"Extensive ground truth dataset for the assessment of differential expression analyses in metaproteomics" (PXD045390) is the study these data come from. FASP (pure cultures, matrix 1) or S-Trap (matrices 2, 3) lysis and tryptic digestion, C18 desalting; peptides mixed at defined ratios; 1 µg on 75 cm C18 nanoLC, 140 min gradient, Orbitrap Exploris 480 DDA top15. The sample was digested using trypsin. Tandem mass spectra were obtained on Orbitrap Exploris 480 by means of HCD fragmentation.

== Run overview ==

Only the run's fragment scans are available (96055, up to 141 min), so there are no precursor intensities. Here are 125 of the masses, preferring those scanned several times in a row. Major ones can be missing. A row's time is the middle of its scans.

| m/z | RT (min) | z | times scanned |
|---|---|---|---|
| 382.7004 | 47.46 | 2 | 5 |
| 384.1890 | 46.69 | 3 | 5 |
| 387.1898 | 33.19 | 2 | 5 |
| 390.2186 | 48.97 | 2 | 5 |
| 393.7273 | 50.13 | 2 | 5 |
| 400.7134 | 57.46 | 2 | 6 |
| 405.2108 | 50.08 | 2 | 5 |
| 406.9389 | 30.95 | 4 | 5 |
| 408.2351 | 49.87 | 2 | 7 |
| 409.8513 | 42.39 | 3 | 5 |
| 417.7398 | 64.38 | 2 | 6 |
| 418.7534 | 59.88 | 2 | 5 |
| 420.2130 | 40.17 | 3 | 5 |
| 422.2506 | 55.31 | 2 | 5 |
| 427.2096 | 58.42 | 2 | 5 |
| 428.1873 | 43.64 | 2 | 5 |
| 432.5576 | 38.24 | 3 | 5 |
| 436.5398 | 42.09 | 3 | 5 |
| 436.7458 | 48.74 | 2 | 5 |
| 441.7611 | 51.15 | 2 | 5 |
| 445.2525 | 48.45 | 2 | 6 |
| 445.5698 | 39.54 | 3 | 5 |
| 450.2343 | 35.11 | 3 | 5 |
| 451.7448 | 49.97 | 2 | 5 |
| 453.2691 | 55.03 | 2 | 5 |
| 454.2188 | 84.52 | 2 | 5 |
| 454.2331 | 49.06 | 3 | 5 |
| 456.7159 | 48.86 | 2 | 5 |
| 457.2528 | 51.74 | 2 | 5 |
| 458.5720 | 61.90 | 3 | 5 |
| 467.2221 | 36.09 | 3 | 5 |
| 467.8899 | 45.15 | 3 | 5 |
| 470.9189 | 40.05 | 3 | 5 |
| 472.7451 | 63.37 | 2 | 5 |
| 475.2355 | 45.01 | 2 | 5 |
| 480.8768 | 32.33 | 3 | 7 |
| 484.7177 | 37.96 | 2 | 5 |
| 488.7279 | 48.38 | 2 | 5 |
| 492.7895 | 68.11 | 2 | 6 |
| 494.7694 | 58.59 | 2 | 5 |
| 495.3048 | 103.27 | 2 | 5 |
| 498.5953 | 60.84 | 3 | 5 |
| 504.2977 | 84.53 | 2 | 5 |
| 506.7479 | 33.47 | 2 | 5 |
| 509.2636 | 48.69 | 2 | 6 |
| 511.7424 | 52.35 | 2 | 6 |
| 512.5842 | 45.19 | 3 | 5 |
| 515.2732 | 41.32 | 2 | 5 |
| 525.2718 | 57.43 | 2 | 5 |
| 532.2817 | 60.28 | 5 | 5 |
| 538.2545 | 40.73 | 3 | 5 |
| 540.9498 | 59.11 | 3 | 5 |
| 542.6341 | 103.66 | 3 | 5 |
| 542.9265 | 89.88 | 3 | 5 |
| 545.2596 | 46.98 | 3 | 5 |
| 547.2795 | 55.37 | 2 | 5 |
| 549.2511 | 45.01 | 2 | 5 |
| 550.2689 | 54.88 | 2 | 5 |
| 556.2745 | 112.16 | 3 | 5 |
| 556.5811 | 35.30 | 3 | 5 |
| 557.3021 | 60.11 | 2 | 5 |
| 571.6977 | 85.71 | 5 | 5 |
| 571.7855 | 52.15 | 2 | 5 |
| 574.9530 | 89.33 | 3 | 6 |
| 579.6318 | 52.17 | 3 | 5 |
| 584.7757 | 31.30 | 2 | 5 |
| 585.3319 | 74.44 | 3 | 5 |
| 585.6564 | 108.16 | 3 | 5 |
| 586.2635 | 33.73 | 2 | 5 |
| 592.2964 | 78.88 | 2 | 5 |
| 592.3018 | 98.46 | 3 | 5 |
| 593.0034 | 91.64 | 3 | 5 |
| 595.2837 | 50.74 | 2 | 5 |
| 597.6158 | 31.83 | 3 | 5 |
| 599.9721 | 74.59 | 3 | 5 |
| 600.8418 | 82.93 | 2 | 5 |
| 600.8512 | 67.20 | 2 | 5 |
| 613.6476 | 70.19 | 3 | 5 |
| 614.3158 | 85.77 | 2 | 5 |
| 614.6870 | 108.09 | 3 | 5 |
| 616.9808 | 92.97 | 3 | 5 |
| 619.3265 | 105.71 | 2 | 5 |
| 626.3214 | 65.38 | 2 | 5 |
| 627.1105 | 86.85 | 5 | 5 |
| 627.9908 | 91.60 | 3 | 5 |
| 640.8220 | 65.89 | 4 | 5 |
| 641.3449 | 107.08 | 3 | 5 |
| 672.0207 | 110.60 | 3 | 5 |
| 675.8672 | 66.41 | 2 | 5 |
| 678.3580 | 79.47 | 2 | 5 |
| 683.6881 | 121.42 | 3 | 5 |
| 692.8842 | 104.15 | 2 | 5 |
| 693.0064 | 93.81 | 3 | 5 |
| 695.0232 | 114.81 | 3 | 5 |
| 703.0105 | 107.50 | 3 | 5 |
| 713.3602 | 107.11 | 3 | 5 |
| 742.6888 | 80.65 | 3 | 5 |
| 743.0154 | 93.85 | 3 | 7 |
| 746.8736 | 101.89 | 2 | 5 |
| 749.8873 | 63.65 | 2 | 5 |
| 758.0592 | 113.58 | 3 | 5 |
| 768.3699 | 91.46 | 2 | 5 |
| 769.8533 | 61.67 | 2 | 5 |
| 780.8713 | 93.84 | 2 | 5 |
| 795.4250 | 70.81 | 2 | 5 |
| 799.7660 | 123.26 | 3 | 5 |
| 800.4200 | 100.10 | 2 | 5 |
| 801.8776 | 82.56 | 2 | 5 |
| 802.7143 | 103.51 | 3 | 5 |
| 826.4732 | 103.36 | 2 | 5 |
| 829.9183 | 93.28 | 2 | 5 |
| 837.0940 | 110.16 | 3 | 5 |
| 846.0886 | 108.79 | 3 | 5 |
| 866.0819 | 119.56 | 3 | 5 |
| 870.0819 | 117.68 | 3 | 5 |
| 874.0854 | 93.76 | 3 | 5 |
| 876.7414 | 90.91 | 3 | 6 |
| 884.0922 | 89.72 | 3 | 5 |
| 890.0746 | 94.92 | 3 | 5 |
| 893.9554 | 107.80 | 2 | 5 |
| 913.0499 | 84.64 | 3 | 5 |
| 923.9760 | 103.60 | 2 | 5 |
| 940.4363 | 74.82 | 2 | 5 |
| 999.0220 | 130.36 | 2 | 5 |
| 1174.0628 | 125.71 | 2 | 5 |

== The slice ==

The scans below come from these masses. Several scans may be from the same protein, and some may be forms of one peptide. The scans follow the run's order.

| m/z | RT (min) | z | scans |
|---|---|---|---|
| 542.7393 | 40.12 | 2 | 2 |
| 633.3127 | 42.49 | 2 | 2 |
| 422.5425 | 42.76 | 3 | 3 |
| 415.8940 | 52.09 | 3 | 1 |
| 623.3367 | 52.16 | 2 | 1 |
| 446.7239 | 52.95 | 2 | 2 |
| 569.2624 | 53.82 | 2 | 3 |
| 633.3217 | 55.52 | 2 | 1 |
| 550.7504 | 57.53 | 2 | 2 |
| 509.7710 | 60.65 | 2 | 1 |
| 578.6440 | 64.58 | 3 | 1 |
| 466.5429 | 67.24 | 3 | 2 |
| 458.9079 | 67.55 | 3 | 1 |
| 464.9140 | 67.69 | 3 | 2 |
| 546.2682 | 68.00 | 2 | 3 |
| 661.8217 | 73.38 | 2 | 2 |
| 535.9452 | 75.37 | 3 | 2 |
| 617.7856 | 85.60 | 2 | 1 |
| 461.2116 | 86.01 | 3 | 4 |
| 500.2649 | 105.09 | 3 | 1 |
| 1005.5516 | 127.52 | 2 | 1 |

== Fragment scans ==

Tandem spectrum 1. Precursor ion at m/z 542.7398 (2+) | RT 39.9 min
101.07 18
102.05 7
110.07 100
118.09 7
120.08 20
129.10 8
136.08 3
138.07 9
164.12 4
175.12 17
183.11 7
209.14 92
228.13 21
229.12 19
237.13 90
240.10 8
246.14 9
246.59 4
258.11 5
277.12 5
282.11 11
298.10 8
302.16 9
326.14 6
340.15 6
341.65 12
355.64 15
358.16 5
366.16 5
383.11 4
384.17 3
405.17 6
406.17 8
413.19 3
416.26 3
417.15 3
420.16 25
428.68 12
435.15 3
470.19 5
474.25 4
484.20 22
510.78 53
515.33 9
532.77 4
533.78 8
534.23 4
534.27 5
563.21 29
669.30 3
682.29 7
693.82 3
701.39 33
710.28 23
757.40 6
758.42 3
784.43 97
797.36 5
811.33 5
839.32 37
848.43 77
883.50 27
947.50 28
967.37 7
Top hit: HC[+57.0215]HGAFEQV (prob. 90%)
Protein: Protein translocase subunit SecA (secA, Q1MB97, Rhizobium johnstonii)
What each peak is:
imm(H) 110.07
b7 839.32
b5 563.21
b7++ 420.16
b6 710.28
b8++ 484.20
y2-H2O 228.13
imm(F) 120.08
y2-NH3 229.12
imm(Q) 101.07
b6++ 355.64
b5++ 282.11
y2 246.14
b2 298.10
a6 682.29
imm(E) 102.05
b8 967.37
y1 118.09
int FEQ 405.17
y3-NH3 358.16
a7 811.33
b4++ 246.59
b3-H2O 417.15
b3 435.15
int HGAF 413.19
Likely co-fragmented peptide: HVM[+15.9949]GEVAGIR [z=2] - y1 175.12, b2 237.13, y4 416.26, y5 515.33, b6 669.30, y7 701.39, b8 797.36, y8 848.43, y9 947.50

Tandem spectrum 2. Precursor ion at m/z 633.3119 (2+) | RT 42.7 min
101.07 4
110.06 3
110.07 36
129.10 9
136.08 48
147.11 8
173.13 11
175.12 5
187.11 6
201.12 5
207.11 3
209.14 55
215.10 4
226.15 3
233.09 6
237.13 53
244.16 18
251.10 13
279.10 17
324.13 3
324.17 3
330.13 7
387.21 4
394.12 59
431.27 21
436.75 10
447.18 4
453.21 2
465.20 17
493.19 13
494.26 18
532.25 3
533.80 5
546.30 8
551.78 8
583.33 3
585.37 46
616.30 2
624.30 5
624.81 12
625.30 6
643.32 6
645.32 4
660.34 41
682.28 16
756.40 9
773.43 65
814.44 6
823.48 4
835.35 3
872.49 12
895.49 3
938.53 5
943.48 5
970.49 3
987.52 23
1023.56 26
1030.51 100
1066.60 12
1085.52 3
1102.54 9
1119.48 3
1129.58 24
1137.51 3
Top hit: YDDVLNDQRK (prob. 99%)
Protein: Protein translocase subunit SecA (secA, Q1MB97, Rhizobium johnstonii)
What each peak is:
y6 773.43
b3 394.12
imm(Y) 136.08
y5 660.34
y8 987.52
y3 431.27
y8++ 494.26
a4 465.20
b2 279.10
b4 493.19
a2 251.10
y7 872.49
y7++ 436.75
y6-NH3 756.40
y1-H2O 129.10
y9 1102.54
y4 546.30
y9++ 551.78
y1 147.11
int DDV 330.13
y5-NH3 643.32
int DV-CO 187.11
precursor-H2O++ 624.30
y6++ 387.21
imm(Q) 101.07
int DV 215.10
b7 835.35
y8-NH3 970.49
y9-NH3 1085.52
Likely co-fragmented peptide: HVSENDPTVLR [z=2] - y1 175.12, b2 237.13, b3 324.17, b4 453.21, y5 585.37, b6 682.28, y7 814.44, y8 943.48, y9 1030.51, y10 1129.58

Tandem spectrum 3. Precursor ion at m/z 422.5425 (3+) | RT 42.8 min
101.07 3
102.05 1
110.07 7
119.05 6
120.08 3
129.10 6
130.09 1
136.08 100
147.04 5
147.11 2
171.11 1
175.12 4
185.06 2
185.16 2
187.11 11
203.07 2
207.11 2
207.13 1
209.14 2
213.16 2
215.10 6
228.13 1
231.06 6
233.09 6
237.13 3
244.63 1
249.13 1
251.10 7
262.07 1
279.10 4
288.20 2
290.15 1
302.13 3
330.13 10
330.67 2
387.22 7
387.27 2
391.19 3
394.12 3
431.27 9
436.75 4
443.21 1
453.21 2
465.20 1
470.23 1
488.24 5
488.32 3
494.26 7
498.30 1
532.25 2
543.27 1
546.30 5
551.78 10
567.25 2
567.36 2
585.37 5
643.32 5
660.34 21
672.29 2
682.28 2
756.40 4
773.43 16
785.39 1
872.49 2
Same neutral mass as scan 2, in a different charge state and at about the same time. Shared peaks include that scan's y4, y5, y6, y6++, y7, y7++, y8++ and y9++.
Top hit: YDDVLNDQRK (prob. 99%)
Protein: Protein translocase subunit SecA (secA, Q1MB97, Rhizobium johnstonii)
What each peak is:
imm(Y) 136.08
y5 660.34
y6 773.43
int DV-CO 187.11
y9++ 551.78
int DDV 330.13
y3 431.27
y8++ 494.26
a2 251.10
y6++ 387.22
int DV 215.10
int DD 231.06
y1-H2O 129.10
y5-NH3 643.32
y4 546.30
b2 279.10
y7++ 436.75
y6-NH3 756.40
b3 394.12
imm(Q) 101.07
int VL-CO 185.16
y1 147.11
y5++ 330.67
int DD-CO 203.07
int VL 213.16
y7 872.49
y1-NH3 130.09
int DDVL 443.21
int LN 228.13

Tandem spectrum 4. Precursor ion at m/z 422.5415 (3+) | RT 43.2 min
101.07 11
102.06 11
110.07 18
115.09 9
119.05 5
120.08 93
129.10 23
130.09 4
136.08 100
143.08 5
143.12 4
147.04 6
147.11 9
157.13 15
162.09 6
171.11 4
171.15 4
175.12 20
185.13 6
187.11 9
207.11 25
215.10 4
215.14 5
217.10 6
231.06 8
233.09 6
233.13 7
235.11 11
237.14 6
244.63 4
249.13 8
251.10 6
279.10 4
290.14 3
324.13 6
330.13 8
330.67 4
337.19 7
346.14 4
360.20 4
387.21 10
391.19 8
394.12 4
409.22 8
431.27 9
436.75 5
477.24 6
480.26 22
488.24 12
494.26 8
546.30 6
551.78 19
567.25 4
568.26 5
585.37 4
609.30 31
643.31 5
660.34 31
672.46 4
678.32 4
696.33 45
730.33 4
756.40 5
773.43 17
Same precursor as scan 3 and at about the same time. Shared peaks include scan 3's y3, y5, y5++, y6, y6++, y7++, y8++ and y9++.
Top hit: YDDVLNDQRK (prob. 99%)
Protein: Protein translocase subunit SecA (secA, Q1MB97, Rhizobium johnstonii)
What each peak is:
imm(Y) 136.08
y5 660.34
y1-H2O 129.10
y9++ 551.78
y6 773.43
imm(Q) 101.07
y6++ 387.21
y1 147.11
y3 431.27
int DDV 330.13
y8++ 494.26
a2 251.10
y5-NH3 643.31
y6-NH3 756.40
y7++ 436.75
b2 279.10
y1-NH3 130.09
y5++ 330.67
b3 394.12

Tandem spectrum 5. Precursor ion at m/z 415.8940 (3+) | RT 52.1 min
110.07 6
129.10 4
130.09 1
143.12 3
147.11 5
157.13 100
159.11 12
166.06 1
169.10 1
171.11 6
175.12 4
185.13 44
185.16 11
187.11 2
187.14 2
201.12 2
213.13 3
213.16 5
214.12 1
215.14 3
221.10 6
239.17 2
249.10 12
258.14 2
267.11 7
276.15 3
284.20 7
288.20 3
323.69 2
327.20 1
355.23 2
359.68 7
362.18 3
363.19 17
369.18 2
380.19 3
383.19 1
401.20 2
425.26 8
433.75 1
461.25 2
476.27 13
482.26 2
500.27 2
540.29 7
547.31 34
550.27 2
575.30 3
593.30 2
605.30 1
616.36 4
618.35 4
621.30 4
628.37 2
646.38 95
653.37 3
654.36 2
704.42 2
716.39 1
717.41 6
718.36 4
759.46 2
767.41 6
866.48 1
Top hit: EHIVNLDHLR (prob. 90%)
Protein: Protein translocase subunit SecA (secA, Q1MB97, Rhizobium johnstonii)
What each peak is:
b2-H2O 249.10
y3 425.26
b2 267.11
y4 540.29
imm(H) 110.07
y6 767.41
y1 175.12
y2 288.20
y3++ 213.13
b3 380.19
b3-H2O 362.18
b5-H2O 575.30
y5 653.37
b5 593.30
b4-H2O 461.25
y7++ 433.75
y7 866.48

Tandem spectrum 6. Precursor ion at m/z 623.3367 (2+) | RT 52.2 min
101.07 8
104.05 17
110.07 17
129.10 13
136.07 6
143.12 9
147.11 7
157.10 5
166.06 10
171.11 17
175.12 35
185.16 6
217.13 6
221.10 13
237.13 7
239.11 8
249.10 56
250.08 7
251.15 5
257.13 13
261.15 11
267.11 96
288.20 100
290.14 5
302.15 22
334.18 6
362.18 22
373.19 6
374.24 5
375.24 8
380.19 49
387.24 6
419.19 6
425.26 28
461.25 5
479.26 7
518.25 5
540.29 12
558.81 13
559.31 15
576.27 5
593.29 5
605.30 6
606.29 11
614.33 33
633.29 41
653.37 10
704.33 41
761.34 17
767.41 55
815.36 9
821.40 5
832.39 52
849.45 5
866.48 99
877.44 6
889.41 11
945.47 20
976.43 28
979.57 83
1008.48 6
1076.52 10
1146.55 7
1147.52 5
Same neutral mass as scan 5, at another charge and at about the same time. Shared peaks include scan 5's b3, y1, y2, y3, y4, y5, y6 and y7.
Top hit: EHIVNLDHLR (prob. 99%)
Protein: Protein translocase subunit SecA (secA, Q1MB97, Rhizobium johnstonii)
What each peak is:
y2 288.20
y7 866.48
b2 267.11
y8 979.57
b2-H2O 249.10
y6 767.41
b3 380.19
y1 175.12
precursor-H2O++ 614.33
y3 425.26
b3-H2O 362.18
imm(H) 110.07
y9++ iso1 559.31
y9++ 558.81
y4 540.29
y5 653.37
a2 239.11
b4 479.26
b5-NH3 576.27
b4-H2O 461.25
int HI 251.15
Likely co-fragmented peptide: VAMIQAGSGAADR [z=2] - b2 171.11, y2 290.14, b3 302.15, y7 633.29, y8 704.33, y9 832.39, y10 945.47, y11 1076.52

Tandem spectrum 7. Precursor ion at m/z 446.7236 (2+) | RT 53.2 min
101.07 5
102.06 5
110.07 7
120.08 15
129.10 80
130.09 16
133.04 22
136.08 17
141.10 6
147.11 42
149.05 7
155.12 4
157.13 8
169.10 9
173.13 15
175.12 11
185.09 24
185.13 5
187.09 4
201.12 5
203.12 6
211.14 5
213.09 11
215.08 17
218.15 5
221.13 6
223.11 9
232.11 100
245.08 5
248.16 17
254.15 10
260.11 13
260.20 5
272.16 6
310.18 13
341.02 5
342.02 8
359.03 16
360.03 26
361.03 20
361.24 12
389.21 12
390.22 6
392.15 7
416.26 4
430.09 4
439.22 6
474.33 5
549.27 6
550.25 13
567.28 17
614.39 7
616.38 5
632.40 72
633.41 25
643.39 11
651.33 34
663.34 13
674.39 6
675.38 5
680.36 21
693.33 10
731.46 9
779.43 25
Top hit: DPLQEYK (prob. 99%)
Protein: Protein translocase subunit SecA (secA, Q1MB97, Rhizobium johnstonii)
What each peak is:
y1-H2O 129.10
y1 147.11
a2 185.09
y5 680.36
y4 567.28
imm(Y) 136.08
y1-NH3 130.09
y2 310.18
y4-NH3 550.25
y6++ 389.21
b2 213.09
y4-H2O 549.27
y3 439.22
imm(Q) 101.07
imm(E) 102.06

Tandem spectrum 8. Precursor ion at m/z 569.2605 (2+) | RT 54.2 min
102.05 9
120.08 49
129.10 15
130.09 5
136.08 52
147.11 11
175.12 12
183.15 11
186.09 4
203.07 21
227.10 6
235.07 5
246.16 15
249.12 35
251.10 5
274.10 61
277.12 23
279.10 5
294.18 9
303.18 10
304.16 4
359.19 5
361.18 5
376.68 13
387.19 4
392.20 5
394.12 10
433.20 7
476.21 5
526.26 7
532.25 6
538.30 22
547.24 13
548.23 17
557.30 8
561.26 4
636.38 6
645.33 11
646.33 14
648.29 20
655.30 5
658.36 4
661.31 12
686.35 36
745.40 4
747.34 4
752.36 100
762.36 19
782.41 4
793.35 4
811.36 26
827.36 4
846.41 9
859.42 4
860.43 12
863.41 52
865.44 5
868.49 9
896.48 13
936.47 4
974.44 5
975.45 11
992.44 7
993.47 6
Relative to scan 4, the neutral mass is about 128.10 Da lighter. The peaks in common include that scan's b2 and b3. Shifted by that mass: that scan's y3 to 303.18 (y2 here), y5 to 532.25 (y4 here), y6 to 645.33 (y5 here).
Top hit: YDDVLNDQR (prob. 90%)
Protein: Protein translocase subunit SecA (secA, Q1MB97, Rhizobium johnstonii)
What each peak is:
imm(Y) 136.08
y1 175.12
y5 645.33
b3 394.12
y2 303.18
y4 532.25
y8 974.44
a2 251.10
b2 279.10
y7 859.42
Likely co-fragmented peptide: ARETVEPIYTADDAR [z=3] - y2 246.16, y3 361.18, y4 476.21, y5 547.24, b5 557.30, y6 648.29, b6 686.35, y7 811.36, b8 896.48

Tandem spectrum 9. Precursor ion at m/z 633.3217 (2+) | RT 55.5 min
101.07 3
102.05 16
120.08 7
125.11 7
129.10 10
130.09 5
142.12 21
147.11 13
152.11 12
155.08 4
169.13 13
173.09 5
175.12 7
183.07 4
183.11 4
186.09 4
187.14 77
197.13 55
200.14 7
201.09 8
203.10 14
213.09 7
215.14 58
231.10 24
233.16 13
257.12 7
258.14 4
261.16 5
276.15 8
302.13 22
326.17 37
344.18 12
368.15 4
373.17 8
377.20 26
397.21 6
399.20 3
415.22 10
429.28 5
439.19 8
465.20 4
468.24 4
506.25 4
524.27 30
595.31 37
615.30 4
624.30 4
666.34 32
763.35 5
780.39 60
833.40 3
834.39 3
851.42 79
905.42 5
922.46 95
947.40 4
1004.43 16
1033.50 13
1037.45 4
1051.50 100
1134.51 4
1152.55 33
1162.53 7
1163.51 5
Top hit: LTEAANAAFTEK (prob. 99%)
Protein: Protein translocase subunit SecA (secA, Q1MB97, Rhizobium johnstonii)
What each peak is:
y10 1051.50
y9 922.46
y8 851.42
a2 187.14
y7 780.39
b2 215.14
b2-H2O 197.13
b3-H2O 326.17
y5 595.31
y11 1152.55
y6 666.34
y4 524.27
y3 377.20
int TE 231.10
int TEA 302.13
imm(E) 102.05
int TE-CO 203.10
y1 147.11
y10-H2O 1033.50
b3 344.18
y1-H2O 129.10
b4 415.22
int TEAA 373.17
y2 276.15
int EA 201.09
int TE-H2O 213.09
imm(F) 120.08
int AAN 257.12
b4-H2O 397.21
y1-NH3 130.09
int EA-CO 173.09
y2-H2O 258.14
int EA-H2O 183.07
b5-H2O 468.24
int AN 186.09
y8-NH3 834.39

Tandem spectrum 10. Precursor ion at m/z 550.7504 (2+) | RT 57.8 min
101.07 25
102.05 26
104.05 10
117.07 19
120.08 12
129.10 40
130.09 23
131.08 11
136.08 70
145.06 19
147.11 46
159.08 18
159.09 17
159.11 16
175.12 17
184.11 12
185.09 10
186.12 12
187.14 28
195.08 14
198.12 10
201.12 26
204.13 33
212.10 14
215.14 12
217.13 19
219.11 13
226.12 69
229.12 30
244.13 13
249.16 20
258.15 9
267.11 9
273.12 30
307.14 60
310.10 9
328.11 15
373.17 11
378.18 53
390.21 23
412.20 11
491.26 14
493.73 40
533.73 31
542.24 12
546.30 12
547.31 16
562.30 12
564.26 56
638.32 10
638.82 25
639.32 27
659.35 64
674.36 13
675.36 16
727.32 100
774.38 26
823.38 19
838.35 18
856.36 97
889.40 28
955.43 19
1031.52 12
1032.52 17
Top hit: NPDDPATWGK (prob. 90%); GSVEYWAC[+57.0215]K selected as M+1 (prob. 5%)
Another sequence also explains some of the peaks.
Protein: Protein translocase subunit SecA (secA, Q1MB97, Rhizobium johnstonii)
What each peak is for the leading candidate:
y6 659.35
y1 147.11
y1-H2O 129.10
y9++ 493.73
y2 204.13
y8 889.40
y7 774.38
y3 390.21
y1-NH3 130.09
imm(W) 159.09
int PDD 328.11
b2 212.10
b2-NH3 195.08
y4 491.26
y2-H2O 186.12
y5 562.30
precursor-NH3++ 542.24
a2 184.11
b3-NH3 310.10

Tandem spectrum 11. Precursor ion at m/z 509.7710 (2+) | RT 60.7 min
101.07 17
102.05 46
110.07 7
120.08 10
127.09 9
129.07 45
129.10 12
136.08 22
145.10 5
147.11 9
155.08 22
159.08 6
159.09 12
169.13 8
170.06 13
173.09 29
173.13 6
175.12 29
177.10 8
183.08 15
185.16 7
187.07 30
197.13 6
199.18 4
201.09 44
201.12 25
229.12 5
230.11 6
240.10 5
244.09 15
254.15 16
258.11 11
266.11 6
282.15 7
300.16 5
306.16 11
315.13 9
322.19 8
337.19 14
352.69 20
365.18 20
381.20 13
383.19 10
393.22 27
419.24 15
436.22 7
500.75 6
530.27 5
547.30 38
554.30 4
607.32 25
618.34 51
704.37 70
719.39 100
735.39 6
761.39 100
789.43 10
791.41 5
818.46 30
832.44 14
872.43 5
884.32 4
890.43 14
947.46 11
Top hit: EAVTAQLMR (prob. 99%)
Protein: Protein translocase subunit SecA (secA, Q1MB97, Rhizobium johnstonii)
What each peak is:
y6 719.39
y5 618.34
a1 102.05
b2 201.09
y4 547.30
y7 818.46
a2 173.09
y1 175.12
imm(Q) 101.07
y3 419.24
b2-H2O 183.08
y2 306.16
b4-H2O 383.19
b3-H2O 282.15
b3 300.16
y4-NH3 530.27
Likely co-fragmented peptide: AGEGPVDAFR [z=2] - b2 129.07, b3 258.11, b4 315.13, y2 322.19, y3 393.22, y5 607.32, y6 704.37, y7 761.39, y8 890.43, y9 947.46

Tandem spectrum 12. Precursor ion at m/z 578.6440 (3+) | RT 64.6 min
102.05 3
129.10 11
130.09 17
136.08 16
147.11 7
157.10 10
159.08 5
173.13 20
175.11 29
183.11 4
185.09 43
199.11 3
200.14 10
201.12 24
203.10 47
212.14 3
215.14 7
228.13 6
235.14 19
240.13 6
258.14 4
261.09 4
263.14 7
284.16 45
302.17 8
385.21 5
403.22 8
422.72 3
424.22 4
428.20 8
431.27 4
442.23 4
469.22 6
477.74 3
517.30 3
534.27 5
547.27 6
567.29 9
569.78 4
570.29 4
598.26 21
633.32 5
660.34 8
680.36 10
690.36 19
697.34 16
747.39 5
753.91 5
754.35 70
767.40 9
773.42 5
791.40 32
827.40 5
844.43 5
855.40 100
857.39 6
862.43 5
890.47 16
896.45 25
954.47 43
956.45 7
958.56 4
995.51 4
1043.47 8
Relative to scan 2, this peptide measures about 468.30 Da heavier. Shared peaks include that scan's y1, y3, y5 and y6. Shifted by that mass: scan 2's b3 to 862.43 (b7 here).
Top hit: NLLKYDDVLNDQRK (prob. 90%)
Protein: Protein translocase subunit SecA (secA, Q1MB97, Rhizobium johnstonii)
What each peak is:
y1-NH3 130.09
imm(Y) 136.08
y1-H2O 129.10
a2 200.14
y5 660.34
y1 147.11
b2 228.13
b7-H2O 844.43
y12++ 753.91
y6 773.42
b7 862.43
y3 431.27
b7-H2O++ 422.72

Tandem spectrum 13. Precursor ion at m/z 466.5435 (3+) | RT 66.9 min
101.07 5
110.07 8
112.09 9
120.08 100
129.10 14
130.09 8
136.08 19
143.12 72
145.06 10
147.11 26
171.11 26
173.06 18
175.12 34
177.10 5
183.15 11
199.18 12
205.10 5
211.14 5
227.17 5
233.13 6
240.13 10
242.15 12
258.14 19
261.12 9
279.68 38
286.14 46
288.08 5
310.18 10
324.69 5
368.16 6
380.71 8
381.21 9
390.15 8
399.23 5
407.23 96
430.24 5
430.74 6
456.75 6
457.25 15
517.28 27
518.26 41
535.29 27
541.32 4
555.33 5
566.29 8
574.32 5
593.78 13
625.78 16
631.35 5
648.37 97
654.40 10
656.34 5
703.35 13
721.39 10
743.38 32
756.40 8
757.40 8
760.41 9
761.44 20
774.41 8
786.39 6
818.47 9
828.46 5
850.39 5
Top hit: FGDDIM[+15.9949]HYVER (prob. 99%)
Protein: Protein translocase subunit SecA (secA, Q1MB97, Rhizobium johnstonii)
What each peak is:
imm(F) 120.08
y1 175.12
imm(Y) 136.08
y10++ 625.78
y10-CH4SO++ 593.78
y5 703.35
imm(R-NH3) 112.09
imm(H) 110.07
y4 566.29
y6-CH4SO 786.39
y6 850.39
a2 177.10
b2 205.10
Likely co-fragmented peptide: DGLIQPYK [z=2] - y1 147.11, b2 173.06, b3 286.14, y2 310.18, b4 399.23, y3 407.23, y4 535.29, y5 648.37, y7 818.47

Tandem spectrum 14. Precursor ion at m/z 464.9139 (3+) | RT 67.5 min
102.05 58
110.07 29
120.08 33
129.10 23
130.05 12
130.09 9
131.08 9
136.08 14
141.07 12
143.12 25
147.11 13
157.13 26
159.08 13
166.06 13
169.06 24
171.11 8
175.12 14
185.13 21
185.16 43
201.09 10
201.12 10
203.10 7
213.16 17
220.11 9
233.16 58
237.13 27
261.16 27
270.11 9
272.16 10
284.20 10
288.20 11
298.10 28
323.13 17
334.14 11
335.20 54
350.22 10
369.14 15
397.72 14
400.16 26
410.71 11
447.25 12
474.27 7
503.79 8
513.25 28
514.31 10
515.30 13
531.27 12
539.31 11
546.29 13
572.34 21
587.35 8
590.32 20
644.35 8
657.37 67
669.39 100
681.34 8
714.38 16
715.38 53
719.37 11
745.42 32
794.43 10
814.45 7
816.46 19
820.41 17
Top hit: EGEAIVHPWINK (prob. 99%)
Protein: Protein translocase subunit SecA (secA, Q1MB97, Rhizobium johnstonii)
What each peak is:
y5 657.37
a1 102.05
imm(H) 110.07
b3-H2O 298.10
y2 261.16
b2-H2O 169.06
y1-H2O 129.10
b4-H2O 369.14
y6++ 397.72
a2 159.08
y1 147.11
y7++ 447.25
y9++ 539.31
int IVH 350.22
int AIV 284.20
y6 794.43
y2++ 131.08
y1-NH3 130.09
y8++ 503.79
Likely co-fragmented peptide: DFHIPAEEVTETEGKR [z=4] - y1 175.12, b3 400.16, b4 513.25, y5 590.32, b6 681.34, y6 719.37, y7 820.41

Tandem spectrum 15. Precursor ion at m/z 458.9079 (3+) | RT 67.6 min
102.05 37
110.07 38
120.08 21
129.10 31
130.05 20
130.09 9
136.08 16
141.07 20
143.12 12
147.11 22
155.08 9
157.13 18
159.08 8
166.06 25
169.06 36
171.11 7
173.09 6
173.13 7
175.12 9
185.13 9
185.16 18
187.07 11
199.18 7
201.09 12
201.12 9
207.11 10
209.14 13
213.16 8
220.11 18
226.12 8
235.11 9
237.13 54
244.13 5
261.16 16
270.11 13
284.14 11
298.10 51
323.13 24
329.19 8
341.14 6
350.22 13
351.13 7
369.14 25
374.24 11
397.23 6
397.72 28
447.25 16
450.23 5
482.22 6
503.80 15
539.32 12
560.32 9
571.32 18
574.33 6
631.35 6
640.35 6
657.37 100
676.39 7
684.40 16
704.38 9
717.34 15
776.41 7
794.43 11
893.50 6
Compared with scan 14, the neutral mass is about 18.02 Da lighter. Recurring here: scan 14's y1, y2, y5, y6, y6++, y7++, y8++ and y9++.
Top hit: EGE[-18.0106]AIVHPWINK (prob. 85%); E[-18.0106]GEAIVHPWINK (prob. 5%)
Too few site-determining ions to place the modification firmly.
Protein: Protein translocase subunit SecA (secA, Q1MB97, Rhizobium johnstonii)
What each peak is for the leading candidate:
y5 657.37
int VH 237.13
b3 298.10
imm(H) 110.07
a1 102.05
b2-H2O 169.06
y1-H2O 129.10
y6++ 397.72
b4 369.14
y1 147.11
int AI-CO 157.13
int IV-CO 185.16
y7++ 447.25
y2 261.16
y8++ 503.80
int IVH 350.22
int VH-CO 209.14
a3 270.11
y9++ 539.32
y6 794.43
b2 187.07
y3 374.24
int PW 284.14
int AI 185.13
y1-NH3 130.09
y4 560.32
int IV 213.16
a2 159.08
y5++ 329.19
b4-H2O 351.13
y7 893.50
b5 482.22
a4 341.14
y2-NH3 244.13

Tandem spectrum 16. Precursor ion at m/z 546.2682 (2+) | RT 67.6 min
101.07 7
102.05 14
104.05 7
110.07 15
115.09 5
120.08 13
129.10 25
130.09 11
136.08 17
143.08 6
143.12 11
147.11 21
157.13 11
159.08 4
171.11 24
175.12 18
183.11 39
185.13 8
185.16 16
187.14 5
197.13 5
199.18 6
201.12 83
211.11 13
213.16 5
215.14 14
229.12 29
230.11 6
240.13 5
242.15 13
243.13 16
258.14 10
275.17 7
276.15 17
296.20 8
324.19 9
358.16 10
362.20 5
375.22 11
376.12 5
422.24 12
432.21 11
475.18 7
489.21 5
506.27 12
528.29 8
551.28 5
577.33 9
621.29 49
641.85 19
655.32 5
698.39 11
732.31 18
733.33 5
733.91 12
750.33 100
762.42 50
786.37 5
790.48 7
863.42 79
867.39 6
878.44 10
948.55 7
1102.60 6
Top hit: EVIEDMVEK (prob. 99%)
Protein: Protein translocase subunit SecA (secA, Q1MB97, Rhizobium johnstonii)
What each peak is:
y6 750.33
a2 201.12
y7 863.42
y5 621.29
b2 229.12
y1-H2O 129.10
y1 147.11
y2 276.15
int VI-CO 185.16
int IE 243.13
int IE-CO 215.14
a1 102.05
b2-H2O 211.11
y4 506.27
y7++ 432.21
y3 375.22
y1-NH3 130.09
y2-H2O 258.14
int IED 358.16
b3-H2O 324.19
int EDMV 475.18
imm(M) 104.05
int VI 213.16
int EDM 376.12
Likely co-fragmented peptide: LGAIEVRPIHEFGAK [z=3] - b2 171.11, b3 242.15, y3 275.17, y4 422.24, y5 551.28

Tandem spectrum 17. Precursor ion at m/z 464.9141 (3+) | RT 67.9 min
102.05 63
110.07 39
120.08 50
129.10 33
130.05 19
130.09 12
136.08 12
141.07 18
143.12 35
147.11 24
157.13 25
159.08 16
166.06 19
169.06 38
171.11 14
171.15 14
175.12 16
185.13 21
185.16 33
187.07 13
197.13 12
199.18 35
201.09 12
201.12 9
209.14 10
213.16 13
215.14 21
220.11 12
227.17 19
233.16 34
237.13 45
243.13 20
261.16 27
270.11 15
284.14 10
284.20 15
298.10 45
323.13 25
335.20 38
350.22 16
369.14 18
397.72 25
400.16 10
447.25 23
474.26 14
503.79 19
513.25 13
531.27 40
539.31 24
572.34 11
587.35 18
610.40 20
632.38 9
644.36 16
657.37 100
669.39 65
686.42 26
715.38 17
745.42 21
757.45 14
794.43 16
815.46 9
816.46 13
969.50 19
Same precursor as scan 14 and at about the same time. Recurring here: scan 14's y1, y2, y5, y6, y6++, y7++, y8++ and y9++.
Top hit: EGEAIVHPWINK (prob. 99%)
Protein: Protein translocase subunit SecA (secA, Q1MB97, Rhizobium johnstonii)
What each peak is:
y5 657.37
a1 102.05
b3-H2O 298.10
imm(H) 110.07
b2-H2O 169.06
y1-H2O 129.10
y2 261.16
y6++ 397.72
y1 147.11
y9++ 539.31
y7++ 447.25
y8++ 503.79
b4-H2O 369.14
a2 159.08
y6 794.43
int IVH 350.22
int AIV 284.20
b2 187.07
y1-NH3 130.09

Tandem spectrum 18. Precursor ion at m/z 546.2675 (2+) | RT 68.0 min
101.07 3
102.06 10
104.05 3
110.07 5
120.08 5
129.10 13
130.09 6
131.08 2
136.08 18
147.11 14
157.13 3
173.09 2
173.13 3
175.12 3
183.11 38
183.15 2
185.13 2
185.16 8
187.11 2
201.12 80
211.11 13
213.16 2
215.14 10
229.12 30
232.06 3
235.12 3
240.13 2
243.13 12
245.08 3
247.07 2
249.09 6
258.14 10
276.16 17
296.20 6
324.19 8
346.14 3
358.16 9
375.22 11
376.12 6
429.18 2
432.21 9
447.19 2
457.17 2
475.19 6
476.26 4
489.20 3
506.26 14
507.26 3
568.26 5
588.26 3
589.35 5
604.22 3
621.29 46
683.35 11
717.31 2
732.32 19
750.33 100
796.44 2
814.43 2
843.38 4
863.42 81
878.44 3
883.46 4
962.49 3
Same precursor as scan 16 and at about the same time. Recurring here: scan 16's y1, y2, y3, y4, y5, y6, y7 and y7++.
Top hit: EVIEDMVEK (prob. 99%)
Protein: Protein translocase subunit SecA (secA, Q1MB97, Rhizobium johnstonii)
What each peak is:
y6 750.33
y7 863.42
a2 201.12
y5 621.29
b2 229.12
y6-H2O 732.32
y2 276.16
y1 147.11
y4 506.26
b2-H2O 211.11
y1-H2O 129.10
int IE 243.13
y3 375.22
y2-H2O 258.14
a1 102.06
int IE-CO 215.14
y7++ 432.21
int IED 358.16
b3-H2O 324.19
int VI-CO 185.16
y1-NH3 130.09
int EDM 376.12
int EDMV 475.19
b5-H2O 568.26
int ED 245.08
y8 962.49
int IEDM 489.20
int DMV 346.14
imm(M) 104.05
int DM 247.07
b6 717.31
int VI 213.16

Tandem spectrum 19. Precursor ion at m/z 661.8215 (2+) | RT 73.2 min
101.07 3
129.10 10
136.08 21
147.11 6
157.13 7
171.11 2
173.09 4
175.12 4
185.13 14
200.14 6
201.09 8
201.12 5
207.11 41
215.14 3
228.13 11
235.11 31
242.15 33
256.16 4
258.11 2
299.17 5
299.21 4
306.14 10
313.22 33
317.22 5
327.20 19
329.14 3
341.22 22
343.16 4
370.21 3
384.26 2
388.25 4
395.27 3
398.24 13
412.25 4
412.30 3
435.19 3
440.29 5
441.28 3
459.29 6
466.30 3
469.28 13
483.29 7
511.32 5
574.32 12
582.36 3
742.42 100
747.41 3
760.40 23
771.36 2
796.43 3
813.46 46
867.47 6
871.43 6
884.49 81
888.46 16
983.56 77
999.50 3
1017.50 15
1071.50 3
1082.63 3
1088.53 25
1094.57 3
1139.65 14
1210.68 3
Top hit: AYAEQWDAAGLK (prob. 99%)
Protein: Protein translocase subunit SecA (secA, Q1MB97, Rhizobium johnstonii)
What each peak is:
a2 207.11
b2 235.11
y10 1088.53
y7 760.40
imm(Y) 136.08
y8 888.46
y9 1017.50
y6 574.32
b3 306.14
y1-H2O 129.10
y8-NH3 871.43
y5 459.29
y1 147.11
y3 317.22
y4 388.25
y3-H2O 299.21
int AEQ 329.14
imm(Q) 101.07
b4 435.19
y9-H2O 999.50
y10-NH3 1071.50
int DAA 258.11
Likely co-fragmented peptide: IAGVVAAPASQLAR [z=2] - y1 175.12, b2 185.13, b3 242.15, b4 341.22, b5 440.29, b6 511.32, b7 582.36, y7 742.42, y8 813.46, y9 884.49, y10 983.56, y11 1082.63, y12 1139.65, y13 1210.68

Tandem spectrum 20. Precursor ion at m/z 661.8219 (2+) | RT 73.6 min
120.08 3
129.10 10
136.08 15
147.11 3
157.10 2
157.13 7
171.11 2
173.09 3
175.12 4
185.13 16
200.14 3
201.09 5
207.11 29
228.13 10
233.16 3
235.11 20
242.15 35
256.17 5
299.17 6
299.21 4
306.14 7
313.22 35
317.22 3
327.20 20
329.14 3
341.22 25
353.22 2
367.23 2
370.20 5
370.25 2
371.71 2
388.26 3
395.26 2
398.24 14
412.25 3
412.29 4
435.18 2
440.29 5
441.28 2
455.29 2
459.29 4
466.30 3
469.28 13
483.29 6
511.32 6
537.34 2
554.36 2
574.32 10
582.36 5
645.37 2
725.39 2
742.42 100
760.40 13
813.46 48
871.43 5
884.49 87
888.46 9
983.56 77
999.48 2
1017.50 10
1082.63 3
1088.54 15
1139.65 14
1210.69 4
Same precursor as scan 19 and at about the same time. Recurring here: that scan's y3, y4, y5, y6, y7, y8, y9 and y10.
Top hit: AYAEQWDAAGLK (prob. 99%)
Protein: Protein translocase subunit SecA (secA, Q1MB97, Rhizobium johnstonii)
What each peak is:
a2 207.11
b2 235.11
imm(Y) 136.08
y10 1088.54
y7 760.40
y6 574.32
y1-H2O 129.10
y9 1017.50
y8 888.46
b3 306.14
y8-NH3 871.43
y3-H2O 299.21
y5 459.29
y1 147.11
y3 317.22
y4 388.26
b4 435.18
y9-H2O 999.48
Likely co-fragmented peptide: IAGVVAAPASQLAR [z=2] - y1 175.12, b2 185.13, b3 242.15, b4 341.22, b5 440.29, b6 511.32, b7 582.36, y6 645.37, y7 742.42, y8 813.46, y9 884.49, y10 983.56, y11 1082.63, y12 1139.65, y13 1210.69

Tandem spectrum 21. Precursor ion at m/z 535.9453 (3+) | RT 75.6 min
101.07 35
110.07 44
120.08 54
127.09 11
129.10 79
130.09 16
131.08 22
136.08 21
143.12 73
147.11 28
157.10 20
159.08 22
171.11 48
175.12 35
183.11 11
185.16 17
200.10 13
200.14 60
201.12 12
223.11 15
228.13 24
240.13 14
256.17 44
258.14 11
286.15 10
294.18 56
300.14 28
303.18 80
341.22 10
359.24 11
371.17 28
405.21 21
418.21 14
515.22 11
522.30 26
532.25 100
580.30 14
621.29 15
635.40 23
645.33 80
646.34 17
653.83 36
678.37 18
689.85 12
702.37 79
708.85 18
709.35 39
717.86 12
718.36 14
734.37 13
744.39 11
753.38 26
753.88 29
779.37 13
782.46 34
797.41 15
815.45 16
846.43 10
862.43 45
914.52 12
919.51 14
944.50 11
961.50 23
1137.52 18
Relative to scan 12, this peptide measures about 128.10 Da lighter. Recurring here: scan 12's b2 and b7. Shifted by that mass, divided by the ion's charge: scan 12's y3 to 303.18 (y2 here), y5 to 532.25 (y4 here), y6 to 645.33 (y5 here), y12++ to 689.85 (y11++ here).
Top hit: NLLKYDDVLNDQR (prob. 99%)
Protein: Protein translocase subunit SecA (secA, Q1MB97, Rhizobium johnstonii)
What each peak is:
y4 532.25
y2 303.18
y5 645.33
a2 200.14
b7 862.43
imm(Q) 101.07
y1 175.12
b2 228.13
b8 961.50
imm(Y) 136.08
y9 1137.52
y3 418.21
y11++ 689.85
y4-NH3 515.22
b3 341.22
y2-NH3 286.15
Likely co-fragmented peptide: GVVIPLEESK [z=2] - y1 147.11, b2 157.10, b3 256.17, y6 702.37, y7 815.45, y8 914.52

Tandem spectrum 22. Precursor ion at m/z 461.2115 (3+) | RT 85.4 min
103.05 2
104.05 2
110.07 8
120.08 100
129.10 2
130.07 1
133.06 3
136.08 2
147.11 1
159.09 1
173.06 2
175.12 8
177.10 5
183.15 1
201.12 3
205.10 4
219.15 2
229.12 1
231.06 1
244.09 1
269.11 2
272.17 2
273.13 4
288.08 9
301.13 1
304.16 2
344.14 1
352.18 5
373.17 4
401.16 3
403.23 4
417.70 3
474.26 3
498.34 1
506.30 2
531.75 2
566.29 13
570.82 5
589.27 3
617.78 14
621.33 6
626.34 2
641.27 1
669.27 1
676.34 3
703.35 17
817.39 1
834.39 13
Against scan 13, this peptide measures about 16.00 Da lighter. Recurring here: that scan's b2, y1, y4 and y5. Moved by the same mass, divided by the ion's charge: scan 13's y6 to 834.39, y10++ to 617.78.
Top hit: FGDDIMHYVER (prob. 99%)
Protein: Protein translocase subunit SecA (secA, Q1MB97, Rhizobium johnstonii)
What each peak is:
imm(F) 120.08
y5 703.35
y10++ 617.78
y4 566.29
y6 834.39
int GDD 288.08
imm(H) 110.07
y1 175.12
a2 177.10
y5++ 352.18
int HY-CO 273.13
b2 205.10
y3 403.23
int DI-CO 201.12
int GDDI 401.16
y9++ 589.27
y6++ 417.70
imm(Y) 136.08
y8++ 531.75
imm(M) 104.05
int GD 173.06
y2 304.16
int MH 269.11
int DDI 344.14
int HY 301.13
int DD 231.06
int DI 229.12

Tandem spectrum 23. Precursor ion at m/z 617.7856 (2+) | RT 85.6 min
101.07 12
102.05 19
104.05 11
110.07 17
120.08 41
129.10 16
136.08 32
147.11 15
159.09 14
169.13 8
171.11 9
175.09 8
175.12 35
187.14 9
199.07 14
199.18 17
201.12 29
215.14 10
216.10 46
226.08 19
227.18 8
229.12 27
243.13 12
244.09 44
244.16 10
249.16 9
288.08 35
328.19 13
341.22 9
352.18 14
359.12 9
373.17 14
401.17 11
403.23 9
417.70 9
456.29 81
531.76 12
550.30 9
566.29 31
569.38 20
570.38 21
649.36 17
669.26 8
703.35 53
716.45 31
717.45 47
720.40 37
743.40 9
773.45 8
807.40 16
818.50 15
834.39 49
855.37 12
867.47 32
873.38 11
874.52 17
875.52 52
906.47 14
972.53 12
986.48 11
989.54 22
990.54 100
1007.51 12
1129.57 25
Compared with scan 22, the neutral mass is about 147.06 Da lighter. The peaks in common include scan 22's y1, y3, y4, y5, y5++, y6, y6++ and y8++.
Top hit: GDDIMHYVER (prob. 90%)
Protein: Protein translocase subunit SecA (secA, Q1MB97, Rhizobium johnstonii)
What each peak is:
y5 703.35
y6 834.39
b3 288.08
y1 175.12
imm(Y) 136.08
y4 566.29
imm(E) 102.05
imm(H) 110.07
a4 373.17
y5++ 352.18
y8++ 531.76
imm(M) 104.05
b4 401.17
y3 403.23
y6++ 417.70
b6 669.26

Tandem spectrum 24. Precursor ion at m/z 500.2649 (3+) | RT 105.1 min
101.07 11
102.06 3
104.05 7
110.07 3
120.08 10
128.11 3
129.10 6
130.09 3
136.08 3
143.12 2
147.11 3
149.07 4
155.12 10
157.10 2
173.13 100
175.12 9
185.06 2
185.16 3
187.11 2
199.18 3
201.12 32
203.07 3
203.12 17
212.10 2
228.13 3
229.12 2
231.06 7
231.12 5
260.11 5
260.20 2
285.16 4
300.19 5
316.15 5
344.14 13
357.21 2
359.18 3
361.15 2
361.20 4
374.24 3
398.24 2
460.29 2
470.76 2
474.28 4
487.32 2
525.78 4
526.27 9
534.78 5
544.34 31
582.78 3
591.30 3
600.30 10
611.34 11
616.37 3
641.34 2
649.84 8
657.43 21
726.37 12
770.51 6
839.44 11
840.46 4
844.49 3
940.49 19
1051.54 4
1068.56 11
Top hit: SIVMQTLDHLWR (prob. 99%)
Protein: Protein translocase subunit SecA (secA, Q1MB97, Rhizobium johnstonii)
What each peak is:
a2 173.13
b2 201.12
y7 940.49
int VM-CO 203.12
y5 726.37
y4 611.34
y8 1068.56
imm(Q) 101.07
y6 839.44
y9++ 600.30
y1 175.12
y8-NH3++ 526.27
y10++ 649.84
imm(M) 104.05
int VM 231.12
y8++ 534.78
b3 300.19
int MQ 260.11
y2 361.20
y8-NH3 1051.54
y3 474.28
y8-H2O++ 525.78
imm(H) 110.07
y9-H2O++ 591.30
int VMQ 359.18
int LD 229.12
y7++ 470.76
Likely co-fragmented peptide: DDLLGINLK [z=2] - y1 147.11, b2 231.06, y2 260.20, b3 344.14, y3 374.24, y5 544.34, y6 657.43, y7 770.51

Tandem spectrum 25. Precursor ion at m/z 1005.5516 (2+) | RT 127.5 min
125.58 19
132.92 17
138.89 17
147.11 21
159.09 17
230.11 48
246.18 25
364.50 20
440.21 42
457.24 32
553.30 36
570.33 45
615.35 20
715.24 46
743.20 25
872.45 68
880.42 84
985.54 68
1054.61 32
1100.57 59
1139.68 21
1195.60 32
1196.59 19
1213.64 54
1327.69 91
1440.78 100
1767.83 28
Top hit: TGALNILNLDLPVEDWVK (prob. 99%)
Protein: Protein translocase subunit SecA (secA, Q1MB97, Rhizobium johnstonii)
What each peak is:
y12 1440.78
y11 1327.69
y7 872.45
y8 985.54
y9 1100.57
y10 1213.64
b3 230.11
b6 570.33
b5-NH3 440.21
b6-NH3 553.30
b5 457.24
y2 246.18
y1 147.11
imm(W) 159.09

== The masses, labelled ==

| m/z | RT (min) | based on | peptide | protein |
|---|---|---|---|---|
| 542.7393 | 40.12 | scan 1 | HC[+57.0215]HGAFEQV | secA |
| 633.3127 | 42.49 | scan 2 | YDDVLNDQRK | secA |
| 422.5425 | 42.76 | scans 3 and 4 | YDDVLNDQRK | secA |
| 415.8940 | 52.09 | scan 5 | EHIVNLDHLR | secA |
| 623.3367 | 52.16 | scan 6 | EHIVNLDHLR | secA |
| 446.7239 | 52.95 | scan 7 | DPLQEYK | secA |
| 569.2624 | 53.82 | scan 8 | YDDVLNDQR | secA |
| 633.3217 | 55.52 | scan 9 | LTEAANAAFTEK | secA |
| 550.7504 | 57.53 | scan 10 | NPDDPATWGK | secA |
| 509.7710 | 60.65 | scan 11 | EAVTAQLMR | secA |
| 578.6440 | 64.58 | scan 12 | NLLKYDDVLNDQRK | secA |
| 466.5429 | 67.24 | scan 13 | FGDDIM[+15.9949]HYVER | secA |
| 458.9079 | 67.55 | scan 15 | EGE[-18.0106]AIVHPWINK (site uncertain) | secA |
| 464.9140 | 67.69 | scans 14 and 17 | EGEAIVHPWINK | secA |
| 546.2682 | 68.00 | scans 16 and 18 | EVIEDMVEK | secA |
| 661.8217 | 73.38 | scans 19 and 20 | AYAEQWDAAGLK | secA |
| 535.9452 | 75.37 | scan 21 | NLLKYDDVLNDQR | secA |
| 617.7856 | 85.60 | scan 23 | GDDIMHYVER | secA |
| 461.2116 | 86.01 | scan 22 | FGDDIMHYVER | secA |
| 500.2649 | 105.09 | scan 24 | SIVMQTLDHLWR | secA |
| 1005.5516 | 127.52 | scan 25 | TGALNILNLDLPVEDWVK | secA |

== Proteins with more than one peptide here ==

- Scans 1, 2, 3, 4, 5, 6, 7, 8, 9, 10, 11, 12, 13, 14, 15, 16, 17, 18, 19, 20, 21, 22, 23, 24 and 25: 17 peptides of Protein translocase subunit SecA (secA, Q1MB97, Rhizobium johnstonii). These scans cover residues 610-621, 640-653, 678-686, 692-721, 734-745, 749-781, 793-799, 815-823, 871-880 and 897-905 of its 905 residues.